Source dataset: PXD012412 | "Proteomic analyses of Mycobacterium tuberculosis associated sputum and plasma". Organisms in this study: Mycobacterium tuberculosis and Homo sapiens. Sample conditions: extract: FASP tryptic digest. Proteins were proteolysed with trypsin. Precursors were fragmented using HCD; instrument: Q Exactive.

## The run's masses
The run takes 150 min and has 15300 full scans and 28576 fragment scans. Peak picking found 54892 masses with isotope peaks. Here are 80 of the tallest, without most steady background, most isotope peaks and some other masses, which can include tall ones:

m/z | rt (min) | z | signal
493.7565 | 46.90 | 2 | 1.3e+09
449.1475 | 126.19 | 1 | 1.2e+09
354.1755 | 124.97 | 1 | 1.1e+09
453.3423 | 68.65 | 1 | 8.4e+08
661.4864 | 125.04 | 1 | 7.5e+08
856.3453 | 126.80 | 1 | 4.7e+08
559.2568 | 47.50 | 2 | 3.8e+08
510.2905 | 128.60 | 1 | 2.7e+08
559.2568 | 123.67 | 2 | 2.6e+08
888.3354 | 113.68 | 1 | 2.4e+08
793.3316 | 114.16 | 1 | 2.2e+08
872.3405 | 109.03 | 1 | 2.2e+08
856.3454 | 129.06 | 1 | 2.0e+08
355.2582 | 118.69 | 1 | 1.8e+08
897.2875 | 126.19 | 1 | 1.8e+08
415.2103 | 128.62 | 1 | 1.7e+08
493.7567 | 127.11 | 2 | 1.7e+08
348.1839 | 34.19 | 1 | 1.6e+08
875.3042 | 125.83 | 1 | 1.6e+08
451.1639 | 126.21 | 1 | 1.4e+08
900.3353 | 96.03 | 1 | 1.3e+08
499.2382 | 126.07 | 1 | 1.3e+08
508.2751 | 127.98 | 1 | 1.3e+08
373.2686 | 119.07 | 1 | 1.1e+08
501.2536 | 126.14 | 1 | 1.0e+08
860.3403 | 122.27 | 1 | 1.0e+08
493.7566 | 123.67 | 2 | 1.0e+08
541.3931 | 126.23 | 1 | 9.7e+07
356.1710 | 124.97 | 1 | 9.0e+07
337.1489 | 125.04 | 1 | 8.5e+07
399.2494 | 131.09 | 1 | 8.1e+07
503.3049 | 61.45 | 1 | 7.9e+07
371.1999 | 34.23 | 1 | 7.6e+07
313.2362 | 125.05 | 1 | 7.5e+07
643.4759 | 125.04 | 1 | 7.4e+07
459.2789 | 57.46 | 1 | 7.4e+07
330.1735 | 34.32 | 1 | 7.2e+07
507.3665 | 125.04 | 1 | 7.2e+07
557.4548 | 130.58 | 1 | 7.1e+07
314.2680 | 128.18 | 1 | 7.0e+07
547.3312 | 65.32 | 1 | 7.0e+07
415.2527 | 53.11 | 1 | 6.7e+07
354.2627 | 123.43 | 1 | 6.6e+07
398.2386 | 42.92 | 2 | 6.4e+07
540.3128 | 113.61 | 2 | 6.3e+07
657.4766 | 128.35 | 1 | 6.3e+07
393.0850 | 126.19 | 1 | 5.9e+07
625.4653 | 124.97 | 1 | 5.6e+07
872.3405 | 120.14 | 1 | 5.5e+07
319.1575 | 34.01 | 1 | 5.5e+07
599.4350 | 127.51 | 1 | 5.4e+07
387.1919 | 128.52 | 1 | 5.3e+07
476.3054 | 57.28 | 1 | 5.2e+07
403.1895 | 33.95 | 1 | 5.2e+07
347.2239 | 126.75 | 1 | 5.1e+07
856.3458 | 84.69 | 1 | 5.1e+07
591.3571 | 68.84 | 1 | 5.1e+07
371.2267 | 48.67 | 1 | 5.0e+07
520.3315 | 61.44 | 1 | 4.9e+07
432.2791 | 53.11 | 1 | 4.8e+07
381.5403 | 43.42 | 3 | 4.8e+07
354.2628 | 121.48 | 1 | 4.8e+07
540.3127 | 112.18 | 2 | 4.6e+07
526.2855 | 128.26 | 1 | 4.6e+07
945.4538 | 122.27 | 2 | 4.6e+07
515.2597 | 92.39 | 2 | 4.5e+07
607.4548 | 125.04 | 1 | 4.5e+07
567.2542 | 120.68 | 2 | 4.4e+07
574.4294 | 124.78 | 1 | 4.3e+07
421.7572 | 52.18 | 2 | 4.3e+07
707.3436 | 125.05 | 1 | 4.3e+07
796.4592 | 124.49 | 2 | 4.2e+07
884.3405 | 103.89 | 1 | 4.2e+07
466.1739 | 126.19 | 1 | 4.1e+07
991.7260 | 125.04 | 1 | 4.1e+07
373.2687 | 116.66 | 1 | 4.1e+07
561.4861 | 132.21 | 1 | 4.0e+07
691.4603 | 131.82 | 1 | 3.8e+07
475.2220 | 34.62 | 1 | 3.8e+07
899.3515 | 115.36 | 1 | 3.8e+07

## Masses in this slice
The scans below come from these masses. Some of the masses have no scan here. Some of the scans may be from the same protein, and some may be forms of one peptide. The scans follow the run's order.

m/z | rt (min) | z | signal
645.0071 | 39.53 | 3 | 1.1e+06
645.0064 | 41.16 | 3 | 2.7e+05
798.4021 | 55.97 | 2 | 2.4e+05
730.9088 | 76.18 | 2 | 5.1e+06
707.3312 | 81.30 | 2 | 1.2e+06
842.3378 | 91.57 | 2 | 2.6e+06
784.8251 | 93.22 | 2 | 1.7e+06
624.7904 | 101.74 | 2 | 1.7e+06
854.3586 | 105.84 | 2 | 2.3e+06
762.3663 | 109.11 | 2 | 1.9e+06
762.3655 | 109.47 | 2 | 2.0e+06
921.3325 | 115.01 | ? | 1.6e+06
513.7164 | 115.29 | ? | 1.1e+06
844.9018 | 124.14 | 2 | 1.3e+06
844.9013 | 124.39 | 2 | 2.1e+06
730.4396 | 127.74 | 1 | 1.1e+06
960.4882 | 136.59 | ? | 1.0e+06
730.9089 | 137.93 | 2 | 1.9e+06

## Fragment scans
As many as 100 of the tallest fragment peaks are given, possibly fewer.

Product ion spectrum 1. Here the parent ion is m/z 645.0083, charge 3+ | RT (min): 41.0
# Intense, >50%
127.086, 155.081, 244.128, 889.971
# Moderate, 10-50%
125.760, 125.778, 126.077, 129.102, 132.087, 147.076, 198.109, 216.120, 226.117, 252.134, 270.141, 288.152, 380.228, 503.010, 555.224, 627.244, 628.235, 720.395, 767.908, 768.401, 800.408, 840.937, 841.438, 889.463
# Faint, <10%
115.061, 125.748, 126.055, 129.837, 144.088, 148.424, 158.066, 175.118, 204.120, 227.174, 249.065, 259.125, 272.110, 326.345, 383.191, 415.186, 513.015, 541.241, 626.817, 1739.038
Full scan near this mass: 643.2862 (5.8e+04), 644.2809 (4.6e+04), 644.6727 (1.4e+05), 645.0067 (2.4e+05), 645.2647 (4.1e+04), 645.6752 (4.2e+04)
Leading candidate: not identified

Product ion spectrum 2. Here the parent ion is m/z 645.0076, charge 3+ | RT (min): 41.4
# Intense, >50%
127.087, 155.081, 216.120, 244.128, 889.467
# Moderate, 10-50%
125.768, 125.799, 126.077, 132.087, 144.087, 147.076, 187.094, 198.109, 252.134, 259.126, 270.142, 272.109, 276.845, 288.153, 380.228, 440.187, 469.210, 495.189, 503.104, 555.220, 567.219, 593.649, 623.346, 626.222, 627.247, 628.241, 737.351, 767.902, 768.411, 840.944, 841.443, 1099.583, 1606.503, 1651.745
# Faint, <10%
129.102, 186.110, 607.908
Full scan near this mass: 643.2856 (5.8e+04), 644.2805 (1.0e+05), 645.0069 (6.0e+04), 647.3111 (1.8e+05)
Leading candidate: none found

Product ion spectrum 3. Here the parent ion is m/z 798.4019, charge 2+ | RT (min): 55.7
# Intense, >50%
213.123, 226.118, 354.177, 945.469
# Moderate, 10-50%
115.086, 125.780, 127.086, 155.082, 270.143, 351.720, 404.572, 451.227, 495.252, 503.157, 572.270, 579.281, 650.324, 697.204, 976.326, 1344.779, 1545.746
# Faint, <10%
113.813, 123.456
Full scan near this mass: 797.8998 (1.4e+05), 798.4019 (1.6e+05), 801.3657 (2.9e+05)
Leading candidate: no peptide assigned

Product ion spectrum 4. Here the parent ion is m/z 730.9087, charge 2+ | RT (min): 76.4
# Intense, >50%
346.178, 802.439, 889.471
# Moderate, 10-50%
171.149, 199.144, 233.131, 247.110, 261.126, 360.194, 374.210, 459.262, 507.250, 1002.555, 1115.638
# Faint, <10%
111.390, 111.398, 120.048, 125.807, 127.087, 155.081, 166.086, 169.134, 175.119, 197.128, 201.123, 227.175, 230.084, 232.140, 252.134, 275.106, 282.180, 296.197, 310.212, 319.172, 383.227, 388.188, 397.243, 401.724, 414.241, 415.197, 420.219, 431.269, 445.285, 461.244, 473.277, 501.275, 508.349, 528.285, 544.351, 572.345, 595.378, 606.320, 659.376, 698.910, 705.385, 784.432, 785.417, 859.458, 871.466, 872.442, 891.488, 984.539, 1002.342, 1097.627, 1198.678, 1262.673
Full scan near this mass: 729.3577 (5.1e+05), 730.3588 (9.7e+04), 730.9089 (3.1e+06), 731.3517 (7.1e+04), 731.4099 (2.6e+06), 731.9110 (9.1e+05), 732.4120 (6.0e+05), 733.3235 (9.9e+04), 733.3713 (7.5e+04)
Leading candidate: no confident match

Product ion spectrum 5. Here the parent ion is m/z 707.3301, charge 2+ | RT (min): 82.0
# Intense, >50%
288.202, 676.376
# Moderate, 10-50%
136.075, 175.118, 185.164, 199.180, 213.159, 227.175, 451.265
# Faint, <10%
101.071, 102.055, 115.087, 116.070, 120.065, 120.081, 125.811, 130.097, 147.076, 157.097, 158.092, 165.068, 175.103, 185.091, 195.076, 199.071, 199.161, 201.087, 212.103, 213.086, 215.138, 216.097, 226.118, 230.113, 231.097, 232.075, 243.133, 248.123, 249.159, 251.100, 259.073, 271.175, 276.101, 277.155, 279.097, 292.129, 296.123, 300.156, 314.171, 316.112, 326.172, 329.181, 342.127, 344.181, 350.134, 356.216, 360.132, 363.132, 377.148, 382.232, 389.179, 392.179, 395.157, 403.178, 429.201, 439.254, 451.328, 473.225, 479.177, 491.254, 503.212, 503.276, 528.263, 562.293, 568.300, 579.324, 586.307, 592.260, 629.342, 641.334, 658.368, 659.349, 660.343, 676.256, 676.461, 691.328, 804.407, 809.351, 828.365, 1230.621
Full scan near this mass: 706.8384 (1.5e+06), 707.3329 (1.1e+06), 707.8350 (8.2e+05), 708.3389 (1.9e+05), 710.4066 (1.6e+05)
Leading candidate: VLYDAELSQM(ox)QT, strong, 95%
From: Keratin, type II cytoskeletal 4 (KRT4, P19013) (or a close relative), a common contaminant
Peak annotations:
101.071 → imm. Q
102.055 → y(1)-H2O
120.065 → y(1)
136.075 → imm. Y
185.164 → a(2)
213.159 → b(2)
230.113 → y(2)-H2O
231.097 → y(2)-NH3
248.123 → y(2)
377.148 → y(3)-H2O
395.157 → y(3)
491.254 → b(4)
562.293 → b(5)
691.328 → b(6)
804.407 → b(7)

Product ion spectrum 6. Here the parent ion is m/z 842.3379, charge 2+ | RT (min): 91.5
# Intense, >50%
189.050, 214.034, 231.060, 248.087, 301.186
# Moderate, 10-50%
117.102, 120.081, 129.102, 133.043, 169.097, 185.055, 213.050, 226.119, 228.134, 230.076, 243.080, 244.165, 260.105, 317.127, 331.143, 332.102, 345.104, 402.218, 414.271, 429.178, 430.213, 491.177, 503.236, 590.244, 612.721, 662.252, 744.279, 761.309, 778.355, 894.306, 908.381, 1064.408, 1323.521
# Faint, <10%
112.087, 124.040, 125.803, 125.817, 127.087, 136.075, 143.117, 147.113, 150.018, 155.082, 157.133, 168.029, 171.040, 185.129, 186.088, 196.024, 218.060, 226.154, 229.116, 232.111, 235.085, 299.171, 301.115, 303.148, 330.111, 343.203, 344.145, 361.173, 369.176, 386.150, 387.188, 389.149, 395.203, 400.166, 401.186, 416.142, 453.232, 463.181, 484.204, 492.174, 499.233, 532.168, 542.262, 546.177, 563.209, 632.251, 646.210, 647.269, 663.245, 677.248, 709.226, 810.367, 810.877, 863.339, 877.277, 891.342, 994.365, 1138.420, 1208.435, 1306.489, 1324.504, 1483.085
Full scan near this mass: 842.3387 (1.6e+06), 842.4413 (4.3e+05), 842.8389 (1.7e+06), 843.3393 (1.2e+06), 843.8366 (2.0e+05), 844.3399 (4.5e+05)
Leading candidate: VC(cam)GLC(cam)GNFDDNAIND, very strong, 99%
From: Mucin-5B (MUC5B, Q9HC84)
Peak annotations:
120.081 → imm. F
133.043 → imm. C(cam)
230.076 → y(2)-H2O
231.060 → y(2)-NH3
232.111 → a(2)
248.087 → y(2)
260.105 → b(2)
299.171 → int. NAI
301.115 → int. DNA
317.127 → b(3)
331.143 → int. C(cam)GL
332.102 → int. C(cam)GN
344.145 → y(3)-NH3
345.104 → int. DDN
361.173 → y(3)
402.218 → a(4)
416.142 → int. DDNA
430.213 → b(4)
491.177 → int. C(cam)GLC(cam)
492.174 → int. NFDD
590.244 → b(5)
647.269 → b(6)
744.279 → b(7)-NH3
761.309 → b(7)
891.342 → b(8)-NH3
908.381 → b(8)
1138.420 → b(10)
1306.489 → b(12)-NH3
1323.521 → b(12)

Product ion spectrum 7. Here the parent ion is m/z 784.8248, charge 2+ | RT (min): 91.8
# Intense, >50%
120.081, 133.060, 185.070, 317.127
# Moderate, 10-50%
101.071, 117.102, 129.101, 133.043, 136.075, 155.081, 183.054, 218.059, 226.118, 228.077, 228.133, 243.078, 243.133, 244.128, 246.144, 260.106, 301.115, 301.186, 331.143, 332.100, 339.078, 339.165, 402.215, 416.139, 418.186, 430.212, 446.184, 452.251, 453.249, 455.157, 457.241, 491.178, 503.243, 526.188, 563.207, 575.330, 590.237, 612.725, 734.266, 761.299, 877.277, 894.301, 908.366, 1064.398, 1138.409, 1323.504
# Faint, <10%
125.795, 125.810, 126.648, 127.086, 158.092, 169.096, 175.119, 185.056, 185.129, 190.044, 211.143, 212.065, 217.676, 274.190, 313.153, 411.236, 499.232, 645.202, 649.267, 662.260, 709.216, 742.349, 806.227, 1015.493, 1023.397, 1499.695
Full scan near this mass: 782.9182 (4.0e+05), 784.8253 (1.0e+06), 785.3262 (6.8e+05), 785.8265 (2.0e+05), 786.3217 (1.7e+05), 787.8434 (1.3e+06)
Against scan 6, the neutral mass is about 115.03 Da lighter. Shared peaks include that scan's b(2), b(3), b(4), b(5), b(7), b(8) and b(12). Shifted by that mass: scan 6's b(10) to 1023.397 (b(9) here), y(2) to 133.060 (y(1) here), y(3) to 246.144 (y(2) here).
Leading candidate: VC(cam)GLC(cam)GNFDDNAIN, very strong, 99%
From: Mucin-5B (MUC5B, Q9HC84)
Peak annotations:
120.081 → imm. F
133.043 → imm. C(cam)
133.060 → y(1)
228.133 → y(2)-H2O
246.144 → y(2)
260.106 → b(2)
301.115 → int. DNA
317.127 → b(3)
331.143 → int. C(cam)GL
332.100 → int. C(cam)GN
402.215 → a(4)
416.139 → int. DDNA
430.212 → b(4)
590.237 → b(5)
761.299 → b(7)
908.366 → b(8)
1023.397 → b(9)
1323.504 → b(12)

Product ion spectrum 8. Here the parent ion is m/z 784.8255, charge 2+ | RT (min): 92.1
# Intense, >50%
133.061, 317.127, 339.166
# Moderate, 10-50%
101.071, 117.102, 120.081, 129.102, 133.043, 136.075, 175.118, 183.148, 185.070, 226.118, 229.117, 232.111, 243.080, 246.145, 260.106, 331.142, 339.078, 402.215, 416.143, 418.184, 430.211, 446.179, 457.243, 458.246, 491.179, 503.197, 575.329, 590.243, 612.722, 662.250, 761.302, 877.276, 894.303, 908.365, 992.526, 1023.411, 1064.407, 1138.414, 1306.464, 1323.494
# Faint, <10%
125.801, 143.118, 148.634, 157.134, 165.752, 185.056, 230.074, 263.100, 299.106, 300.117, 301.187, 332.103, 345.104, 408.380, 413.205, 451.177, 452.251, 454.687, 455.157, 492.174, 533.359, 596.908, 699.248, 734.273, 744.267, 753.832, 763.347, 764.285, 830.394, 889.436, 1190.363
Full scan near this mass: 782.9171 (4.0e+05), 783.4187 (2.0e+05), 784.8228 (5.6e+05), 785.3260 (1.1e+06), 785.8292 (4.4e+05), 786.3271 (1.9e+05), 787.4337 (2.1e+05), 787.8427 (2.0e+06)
The same precursor as scan 7 and at about the same time. Shared peaks include that scan's b(4), b(5), b(7), b(8), b(9), b(12), y(1) and y(2).
Leading candidate: VC(cam)GLC(cam)GNFDDNAIN, very strong, 99%
From: Mucin-5B (MUC5B, Q9HC84)
Peak annotations:
120.081 → imm. F
133.043 → imm. C(cam)
133.061 → y(1)
229.117 → y(2)-NH3
232.111 → a(2)
246.145 → y(2)
260.106 → b(2)
317.127 → b(3)
331.142 → int. C(cam)GL
332.103 → int. C(cam)GN
345.104 → int. DDN
402.215 → a(4)
416.143 → int. DDNA
430.211 → b(4)
492.174 → int. NFDD
590.243 → b(5)
744.267 → b(7)-NH3
761.302 → b(7)
908.365 → b(8)
1023.411 → b(9)
1138.414 → b(10)
1306.464 → b(12)-NH3
1323.494 → b(12)

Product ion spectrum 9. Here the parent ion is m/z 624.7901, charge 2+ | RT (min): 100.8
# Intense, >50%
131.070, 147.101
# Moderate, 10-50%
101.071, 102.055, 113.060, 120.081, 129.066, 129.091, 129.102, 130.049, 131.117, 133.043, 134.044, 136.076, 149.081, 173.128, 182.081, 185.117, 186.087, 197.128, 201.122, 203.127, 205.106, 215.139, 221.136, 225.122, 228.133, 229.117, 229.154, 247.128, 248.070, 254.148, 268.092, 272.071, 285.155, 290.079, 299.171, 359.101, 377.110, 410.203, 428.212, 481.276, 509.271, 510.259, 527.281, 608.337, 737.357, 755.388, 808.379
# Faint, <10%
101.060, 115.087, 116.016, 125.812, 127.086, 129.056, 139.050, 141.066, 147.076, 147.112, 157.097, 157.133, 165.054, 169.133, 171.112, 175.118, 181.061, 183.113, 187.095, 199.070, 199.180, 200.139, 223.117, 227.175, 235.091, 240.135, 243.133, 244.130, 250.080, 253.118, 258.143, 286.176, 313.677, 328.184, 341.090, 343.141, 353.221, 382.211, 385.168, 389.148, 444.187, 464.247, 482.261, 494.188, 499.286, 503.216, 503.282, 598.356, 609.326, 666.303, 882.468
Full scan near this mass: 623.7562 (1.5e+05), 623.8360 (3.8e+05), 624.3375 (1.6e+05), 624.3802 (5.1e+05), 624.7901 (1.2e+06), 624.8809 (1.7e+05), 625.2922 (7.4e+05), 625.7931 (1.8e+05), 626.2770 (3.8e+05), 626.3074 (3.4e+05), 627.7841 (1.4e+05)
Leading candidate: ELGQVVEC(cam)SLD, very strong, 99%
From: Mucin-5B (MUC5B, Q9HC84)
Peak annotations:
101.071 → imm. Q
102.055 → a(1)
133.043 → imm. C(cam)
134.044 → y(1)
215.139 → a(2)
225.122 → b(2)-H2O
229.117 → y(2)-H2O
243.133 → b(2)
247.128 → y(2)
285.155 → int. GQV
299.171 → int. LGQ
328.184 → int. VVE
359.101 → int. EC(cam)S-H2O
377.110 → int. EC(cam)S
389.148 → int. VEC(cam)
410.203 → b(4)-H2O
428.212 → b(4)
494.188 → y(4)
499.286 → a(5)
509.271 → b(5)-H2O
510.259 → b(5)-NH3
527.281 → b(5)
608.337 → b(6)-H2O
609.326 → b(6)-NH3
755.388 → b(7)

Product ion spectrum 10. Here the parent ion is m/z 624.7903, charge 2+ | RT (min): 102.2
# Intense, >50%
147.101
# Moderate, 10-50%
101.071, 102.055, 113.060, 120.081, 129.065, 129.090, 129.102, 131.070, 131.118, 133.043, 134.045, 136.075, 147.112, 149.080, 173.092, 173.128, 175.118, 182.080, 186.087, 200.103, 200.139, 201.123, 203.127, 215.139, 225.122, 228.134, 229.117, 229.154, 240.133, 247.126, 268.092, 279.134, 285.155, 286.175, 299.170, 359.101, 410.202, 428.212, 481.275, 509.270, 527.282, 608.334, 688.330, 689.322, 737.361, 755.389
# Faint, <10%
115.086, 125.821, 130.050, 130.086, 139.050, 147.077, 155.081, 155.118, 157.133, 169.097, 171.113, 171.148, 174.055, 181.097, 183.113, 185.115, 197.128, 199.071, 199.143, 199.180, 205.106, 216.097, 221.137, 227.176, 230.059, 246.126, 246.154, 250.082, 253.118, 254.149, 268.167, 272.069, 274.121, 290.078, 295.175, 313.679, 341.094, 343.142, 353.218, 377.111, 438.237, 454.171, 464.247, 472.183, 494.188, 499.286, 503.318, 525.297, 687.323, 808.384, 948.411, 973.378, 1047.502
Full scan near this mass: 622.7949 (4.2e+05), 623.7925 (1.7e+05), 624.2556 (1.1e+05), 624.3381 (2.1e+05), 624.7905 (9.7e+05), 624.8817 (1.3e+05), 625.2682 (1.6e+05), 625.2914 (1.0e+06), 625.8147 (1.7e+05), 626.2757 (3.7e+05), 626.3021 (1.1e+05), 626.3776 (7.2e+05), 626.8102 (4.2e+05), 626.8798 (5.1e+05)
Same precursor as scan 9. Shared peaks include scan 9's b(4), b(5), b(7), y(1), y(2) and y(4).
Leading candidate: ELGQVVEC(cam)SLD, very strong, 99%
From: Mucin-5B (MUC5B, Q9HC84)
Peak annotations:
101.071 → imm. Q
102.055 → a(1)
133.043 → imm. C(cam)
134.045 → y(1)
215.139 → a(2)
225.122 → b(2)-H2O
229.117 → y(2)-H2O
247.126 → y(2)
410.202 → b(4)-H2O
428.212 → b(4)
494.188 → y(4)
499.286 → a(5)
509.270 → b(5)-H2O
527.282 → b(5)
608.334 → b(6)-H2O
755.389 → b(7)

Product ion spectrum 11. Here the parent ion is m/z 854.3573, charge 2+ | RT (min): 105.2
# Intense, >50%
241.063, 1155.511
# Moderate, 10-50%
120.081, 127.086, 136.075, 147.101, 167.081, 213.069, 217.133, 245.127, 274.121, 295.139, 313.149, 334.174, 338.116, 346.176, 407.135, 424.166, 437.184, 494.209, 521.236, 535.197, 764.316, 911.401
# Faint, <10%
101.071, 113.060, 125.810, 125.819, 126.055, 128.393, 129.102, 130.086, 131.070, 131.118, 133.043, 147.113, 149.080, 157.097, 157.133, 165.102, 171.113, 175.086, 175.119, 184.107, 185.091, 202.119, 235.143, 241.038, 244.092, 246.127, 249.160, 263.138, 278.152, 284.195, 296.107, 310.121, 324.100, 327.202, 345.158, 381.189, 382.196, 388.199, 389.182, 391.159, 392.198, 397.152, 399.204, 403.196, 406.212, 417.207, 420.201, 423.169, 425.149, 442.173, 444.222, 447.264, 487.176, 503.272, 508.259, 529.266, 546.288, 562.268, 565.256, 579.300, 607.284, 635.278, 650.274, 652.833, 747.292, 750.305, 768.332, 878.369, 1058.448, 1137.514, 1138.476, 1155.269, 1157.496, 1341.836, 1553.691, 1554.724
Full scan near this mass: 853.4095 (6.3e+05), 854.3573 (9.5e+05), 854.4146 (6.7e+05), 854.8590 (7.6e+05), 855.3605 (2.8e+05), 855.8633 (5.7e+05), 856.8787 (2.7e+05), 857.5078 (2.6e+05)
Leading candidate: C(pyrocam)PPSQPFFNEDQMK, moderate, 75%
From: Mucin-5B (MUC5B, Q9HC84), if the peptide is right
Peak annotations:
101.071 → imm. Q
120.081 → imm. F
129.102 → y(1)-H2O
130.086 → y(1)-NH3
147.113 → y(1)
157.097 → int. PS-CO
167.081 → int. PS-H2O
185.091 → int. PS
213.069 → a(2)
217.133 → int. PF-CO
241.063 → b(2)
244.092 → int. NE
245.127 → int. PF
278.152 → y(2)
295.139 → int. PSQ-H2O
310.121 → a(3)
313.149 → int. PSQ
338.116 → b(3)
388.199 → y(3)-H2O
389.182 → y(3)-NH3
391.159 → int. FNE
392.198 → int. PFF
397.152 → a(4)
406.212 → y(3)
407.135 → b(4)-H2O
425.149 → b(4)
487.176 → int. NEDQ
521.236 → y(4)
535.197 → b(5)-H2O
635.278 → int. PFFNE
650.274 → y(5)
747.292 → y(6)-NH3
750.305 → int. PFFNED
764.316 → y(6)
911.401 → y(7)
1058.448 → b(9)
1137.514 → y(9)-H2O
1138.476 → y(9)-NH3
1155.511 → y(9)

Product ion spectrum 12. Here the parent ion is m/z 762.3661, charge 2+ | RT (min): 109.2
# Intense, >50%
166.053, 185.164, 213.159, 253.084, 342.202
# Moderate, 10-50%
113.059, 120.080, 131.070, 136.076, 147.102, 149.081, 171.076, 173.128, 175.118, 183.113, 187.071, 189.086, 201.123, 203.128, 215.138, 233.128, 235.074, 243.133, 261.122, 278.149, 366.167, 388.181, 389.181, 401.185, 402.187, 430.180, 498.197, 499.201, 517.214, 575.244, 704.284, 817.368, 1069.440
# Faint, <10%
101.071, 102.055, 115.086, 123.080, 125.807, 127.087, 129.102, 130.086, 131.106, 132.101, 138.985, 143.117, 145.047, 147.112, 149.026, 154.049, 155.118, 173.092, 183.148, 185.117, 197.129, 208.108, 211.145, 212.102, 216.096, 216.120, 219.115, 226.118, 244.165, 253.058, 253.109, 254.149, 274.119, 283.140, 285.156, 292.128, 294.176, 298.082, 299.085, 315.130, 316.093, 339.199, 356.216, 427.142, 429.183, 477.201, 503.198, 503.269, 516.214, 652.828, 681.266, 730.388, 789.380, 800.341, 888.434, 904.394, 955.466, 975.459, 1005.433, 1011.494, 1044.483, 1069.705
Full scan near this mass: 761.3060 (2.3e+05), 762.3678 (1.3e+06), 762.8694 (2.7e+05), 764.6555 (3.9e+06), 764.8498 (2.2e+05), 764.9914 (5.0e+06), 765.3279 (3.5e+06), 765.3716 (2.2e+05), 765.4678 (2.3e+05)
Leading candidate: VLELPYQGEELSM(ox), very strong, 99%
From: Leukocyte elastase inhibitor (SERPINB1, P30740)
Peak annotations:
101.071 → imm. Q
102.055 → imm. E
136.076 → imm. Y
166.053 → y(1)
185.164 → a(2)
189.086 → y(2)-CH4SO
213.159 → b(2)
235.074 → y(2)-H2O
253.084 → y(2)
315.130 → int. QGE
342.202 → b(3)
356.216 → int. LEL
366.167 → y(3)
389.181 → int. PYQ
477.201 → y(4)-H2O
575.244 → int. PYQGE
681.266 → y(6)
704.284 → int. PYQGEE
1069.440 → y(9)

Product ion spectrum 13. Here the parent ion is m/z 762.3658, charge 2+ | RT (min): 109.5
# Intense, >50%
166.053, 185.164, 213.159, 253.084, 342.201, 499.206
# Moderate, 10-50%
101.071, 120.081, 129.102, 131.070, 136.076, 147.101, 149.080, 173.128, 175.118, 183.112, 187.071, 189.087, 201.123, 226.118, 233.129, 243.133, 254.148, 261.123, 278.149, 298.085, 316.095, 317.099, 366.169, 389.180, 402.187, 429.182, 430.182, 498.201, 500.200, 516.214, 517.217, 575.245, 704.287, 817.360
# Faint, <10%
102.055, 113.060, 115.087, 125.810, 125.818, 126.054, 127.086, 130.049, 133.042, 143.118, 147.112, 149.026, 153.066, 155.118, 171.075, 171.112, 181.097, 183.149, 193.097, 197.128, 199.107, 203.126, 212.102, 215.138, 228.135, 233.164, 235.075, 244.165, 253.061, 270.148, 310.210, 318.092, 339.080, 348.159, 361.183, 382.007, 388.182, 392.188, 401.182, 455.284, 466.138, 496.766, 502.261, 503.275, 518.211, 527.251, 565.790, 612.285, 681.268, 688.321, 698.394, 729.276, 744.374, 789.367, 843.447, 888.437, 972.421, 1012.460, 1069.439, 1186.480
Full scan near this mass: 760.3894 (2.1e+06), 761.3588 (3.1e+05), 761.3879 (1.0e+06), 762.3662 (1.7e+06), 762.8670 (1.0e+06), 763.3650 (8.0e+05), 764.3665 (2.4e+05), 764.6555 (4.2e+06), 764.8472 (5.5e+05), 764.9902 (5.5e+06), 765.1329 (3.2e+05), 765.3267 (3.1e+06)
The same precursor as scan 12 and at about the same time. The peaks in common include that scan's b(2), b(3), y(1), y(2), y(3), y(6) and y(9).
Leading candidate: VLELPYQGEELSM(ox), very strong, 99%
From: Leukocyte elastase inhibitor (SERPINB1, P30740)
Peak annotations:
101.071 → imm. Q
102.055 → imm. E
136.076 → imm. Y
166.053 → y(1)
185.164 → a(2)
189.087 → y(2)-CH4SO
213.159 → b(2)
235.075 → y(2)-H2O
253.084 → y(2)
342.201 → b(3)
348.159 → y(3)-H2O
366.169 → y(3)
389.180 → int. PYQ
455.284 → b(4)
502.261 → int. LPYQ
575.245 → int. PYQGE
681.268 → y(6)
704.287 → int. PYQGEE
1069.439 → y(9)

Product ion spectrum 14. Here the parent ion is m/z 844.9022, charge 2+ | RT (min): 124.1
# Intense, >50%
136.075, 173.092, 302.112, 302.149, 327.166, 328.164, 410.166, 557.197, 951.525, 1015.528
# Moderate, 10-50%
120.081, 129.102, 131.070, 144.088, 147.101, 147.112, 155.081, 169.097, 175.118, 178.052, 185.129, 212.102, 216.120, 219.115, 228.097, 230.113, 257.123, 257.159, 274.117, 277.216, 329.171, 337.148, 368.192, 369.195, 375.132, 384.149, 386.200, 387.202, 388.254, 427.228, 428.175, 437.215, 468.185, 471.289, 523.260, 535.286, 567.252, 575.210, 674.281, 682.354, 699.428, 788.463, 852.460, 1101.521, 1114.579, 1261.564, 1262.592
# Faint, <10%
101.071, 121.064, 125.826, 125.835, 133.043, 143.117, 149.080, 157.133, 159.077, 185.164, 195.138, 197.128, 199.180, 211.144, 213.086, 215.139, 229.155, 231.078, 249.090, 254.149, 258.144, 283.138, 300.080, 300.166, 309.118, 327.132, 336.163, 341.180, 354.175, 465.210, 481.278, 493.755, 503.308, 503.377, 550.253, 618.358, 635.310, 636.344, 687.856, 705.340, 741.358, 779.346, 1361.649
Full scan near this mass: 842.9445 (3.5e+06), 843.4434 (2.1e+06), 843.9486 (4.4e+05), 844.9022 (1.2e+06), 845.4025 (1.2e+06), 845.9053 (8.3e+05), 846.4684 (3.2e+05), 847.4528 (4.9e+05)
Leading candidate: (pyro)-QASGTM(ox)VYGLFM(ox)LQK, very strong, 99%
From: Myeloid cell nuclear differentiation antigen (MNDA, P41218)
Peak annotations:
101.071 → imm. Q
120.081 → imm. F
129.102 → y(1)-H2O
136.075 → imm. Y
147.112 → y(1)
155.081 → a(2)
257.159 → y(2)-H2O
258.144 → y(2)-NH3
309.118 → b(4)-H2O
327.132 → b(4)
388.254 → y(3)
410.166 → b(5)-H2O
428.175 → b(5)
471.289 → y(4)-CH4SO
535.286 → y(4)
557.197 → b(6)-H2O
575.210 → b(6)
618.358 → y(5)-CH4SO
674.281 → b(7)
682.354 → y(5)
788.463 → y(7)-CH4SO
852.460 → y(7)
951.525 → y(8)-CH4SO
1015.528 → y(8)
1114.579 → y(9)

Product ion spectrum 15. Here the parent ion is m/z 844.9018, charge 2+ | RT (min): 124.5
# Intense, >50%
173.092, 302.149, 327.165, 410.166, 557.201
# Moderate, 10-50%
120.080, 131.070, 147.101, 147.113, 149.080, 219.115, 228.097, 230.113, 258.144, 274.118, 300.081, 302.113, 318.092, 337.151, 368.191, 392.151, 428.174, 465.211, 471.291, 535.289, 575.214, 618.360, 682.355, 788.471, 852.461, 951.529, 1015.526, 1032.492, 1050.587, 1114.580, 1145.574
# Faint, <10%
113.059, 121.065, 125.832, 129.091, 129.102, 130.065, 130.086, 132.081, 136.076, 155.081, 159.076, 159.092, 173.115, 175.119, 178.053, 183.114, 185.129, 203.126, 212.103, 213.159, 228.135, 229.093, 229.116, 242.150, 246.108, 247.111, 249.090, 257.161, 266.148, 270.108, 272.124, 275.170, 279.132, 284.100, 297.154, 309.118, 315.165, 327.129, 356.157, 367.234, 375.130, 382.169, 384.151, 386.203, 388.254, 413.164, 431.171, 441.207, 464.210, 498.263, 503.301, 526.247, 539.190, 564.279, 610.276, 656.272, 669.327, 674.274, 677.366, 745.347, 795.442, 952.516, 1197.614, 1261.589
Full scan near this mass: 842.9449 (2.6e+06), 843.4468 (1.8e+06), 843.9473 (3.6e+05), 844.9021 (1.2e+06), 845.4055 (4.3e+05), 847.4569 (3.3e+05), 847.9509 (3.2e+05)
The same precursor as scan 14 and at about the same time. Shared peaks include that scan's b(6), b(7), y(1), y(3), y(4), y(5), y(7) and y(8).
Leading candidate: (pyro)-QASGTM(ox)VYGLFM(ox)LQK, very strong, 99%
From: Myeloid cell nuclear differentiation antigen (MNDA, P41218)
Peak annotations:
120.080 → imm. F
129.102 → y(1)-H2O
130.086 → y(1)-NH3
136.076 → imm. Y
147.113 → y(1)
155.081 → a(2)
228.097 → int. SGT-H2O
246.108 → int. SGT
257.161 → y(2)-H2O
258.144 → y(2)-NH3
270.108 → b(3)
275.170 → y(2)
309.118 → b(4)-H2O
327.129 → b(4)
388.254 → y(3)
410.166 → b(5)-H2O
428.174 → b(5)
471.291 → y(4)-CH4SO
535.289 → y(4)
557.201 → b(6)-H2O
575.214 → b(6)
618.360 → y(5)-CH4SO
656.272 → b(7)-H2O
674.274 → b(7)
682.355 → y(5)
745.347 → y(13)-NH3^2
795.442 → y(6)
852.461 → y(7)
951.529 → y(8)-CH4SO
1015.526 → y(8)

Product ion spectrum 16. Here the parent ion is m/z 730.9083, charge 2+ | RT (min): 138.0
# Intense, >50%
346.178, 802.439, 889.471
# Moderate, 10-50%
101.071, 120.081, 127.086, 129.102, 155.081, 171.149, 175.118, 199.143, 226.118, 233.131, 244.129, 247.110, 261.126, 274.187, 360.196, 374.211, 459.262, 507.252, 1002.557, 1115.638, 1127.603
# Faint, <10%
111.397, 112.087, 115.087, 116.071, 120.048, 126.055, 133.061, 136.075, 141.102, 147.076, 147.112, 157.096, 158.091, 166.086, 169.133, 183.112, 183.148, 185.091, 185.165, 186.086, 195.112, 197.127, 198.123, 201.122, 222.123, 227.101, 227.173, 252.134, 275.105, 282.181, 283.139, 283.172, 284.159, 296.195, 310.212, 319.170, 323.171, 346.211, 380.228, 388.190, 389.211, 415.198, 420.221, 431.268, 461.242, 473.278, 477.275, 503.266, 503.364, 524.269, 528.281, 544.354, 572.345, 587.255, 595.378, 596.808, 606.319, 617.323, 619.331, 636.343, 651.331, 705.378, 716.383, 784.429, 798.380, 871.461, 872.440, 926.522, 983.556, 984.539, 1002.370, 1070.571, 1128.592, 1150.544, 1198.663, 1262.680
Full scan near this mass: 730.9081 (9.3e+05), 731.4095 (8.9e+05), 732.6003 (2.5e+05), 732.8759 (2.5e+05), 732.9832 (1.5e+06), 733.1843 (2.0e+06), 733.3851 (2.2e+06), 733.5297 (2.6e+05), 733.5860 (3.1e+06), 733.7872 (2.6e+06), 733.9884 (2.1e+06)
Leading candidate: not identified

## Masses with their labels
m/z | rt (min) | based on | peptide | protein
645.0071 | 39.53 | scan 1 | unknown | -
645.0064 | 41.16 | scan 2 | unknown | -
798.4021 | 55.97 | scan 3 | unknown | -
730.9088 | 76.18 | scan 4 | unknown | -
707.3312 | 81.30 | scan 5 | VLYDAELSQM(ox)QT | KRT4 (or a close relative), a contaminant
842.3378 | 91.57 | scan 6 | VC(cam)GLC(cam)GNFDDNAIND | MUC5B
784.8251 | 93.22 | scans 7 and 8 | VC(cam)GLC(cam)GNFDDNAIN | MUC5B
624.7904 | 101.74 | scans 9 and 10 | ELGQVVEC(cam)SLD | MUC5B
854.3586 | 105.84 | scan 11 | C(pyrocam)PPSQPFFNEDQMK (uncertain) | MUC5B, if the peptide is right
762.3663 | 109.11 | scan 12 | VLELPYQGEELSM(ox) | SERPINB1
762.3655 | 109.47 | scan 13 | VLELPYQGEELSM(ox) | SERPINB1
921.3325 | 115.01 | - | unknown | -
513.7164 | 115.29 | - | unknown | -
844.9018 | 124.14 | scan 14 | (pyro)-QASGTM(ox)VYGLFM(ox)LQK | MNDA
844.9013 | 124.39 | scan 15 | (pyro)-QASGTM(ox)VYGLFM(ox)LQK | MNDA
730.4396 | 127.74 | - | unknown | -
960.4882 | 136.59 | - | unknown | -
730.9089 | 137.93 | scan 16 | unknown | -

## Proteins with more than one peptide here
- Scans 6, 7, 8, 9 and 10: 3 peptides of Mucin-5B (MUC5B, Q9HC84). These scans cover residues 1022-1036 and 2372-2382 of its 5762 residues. Scan 11 may belong here too.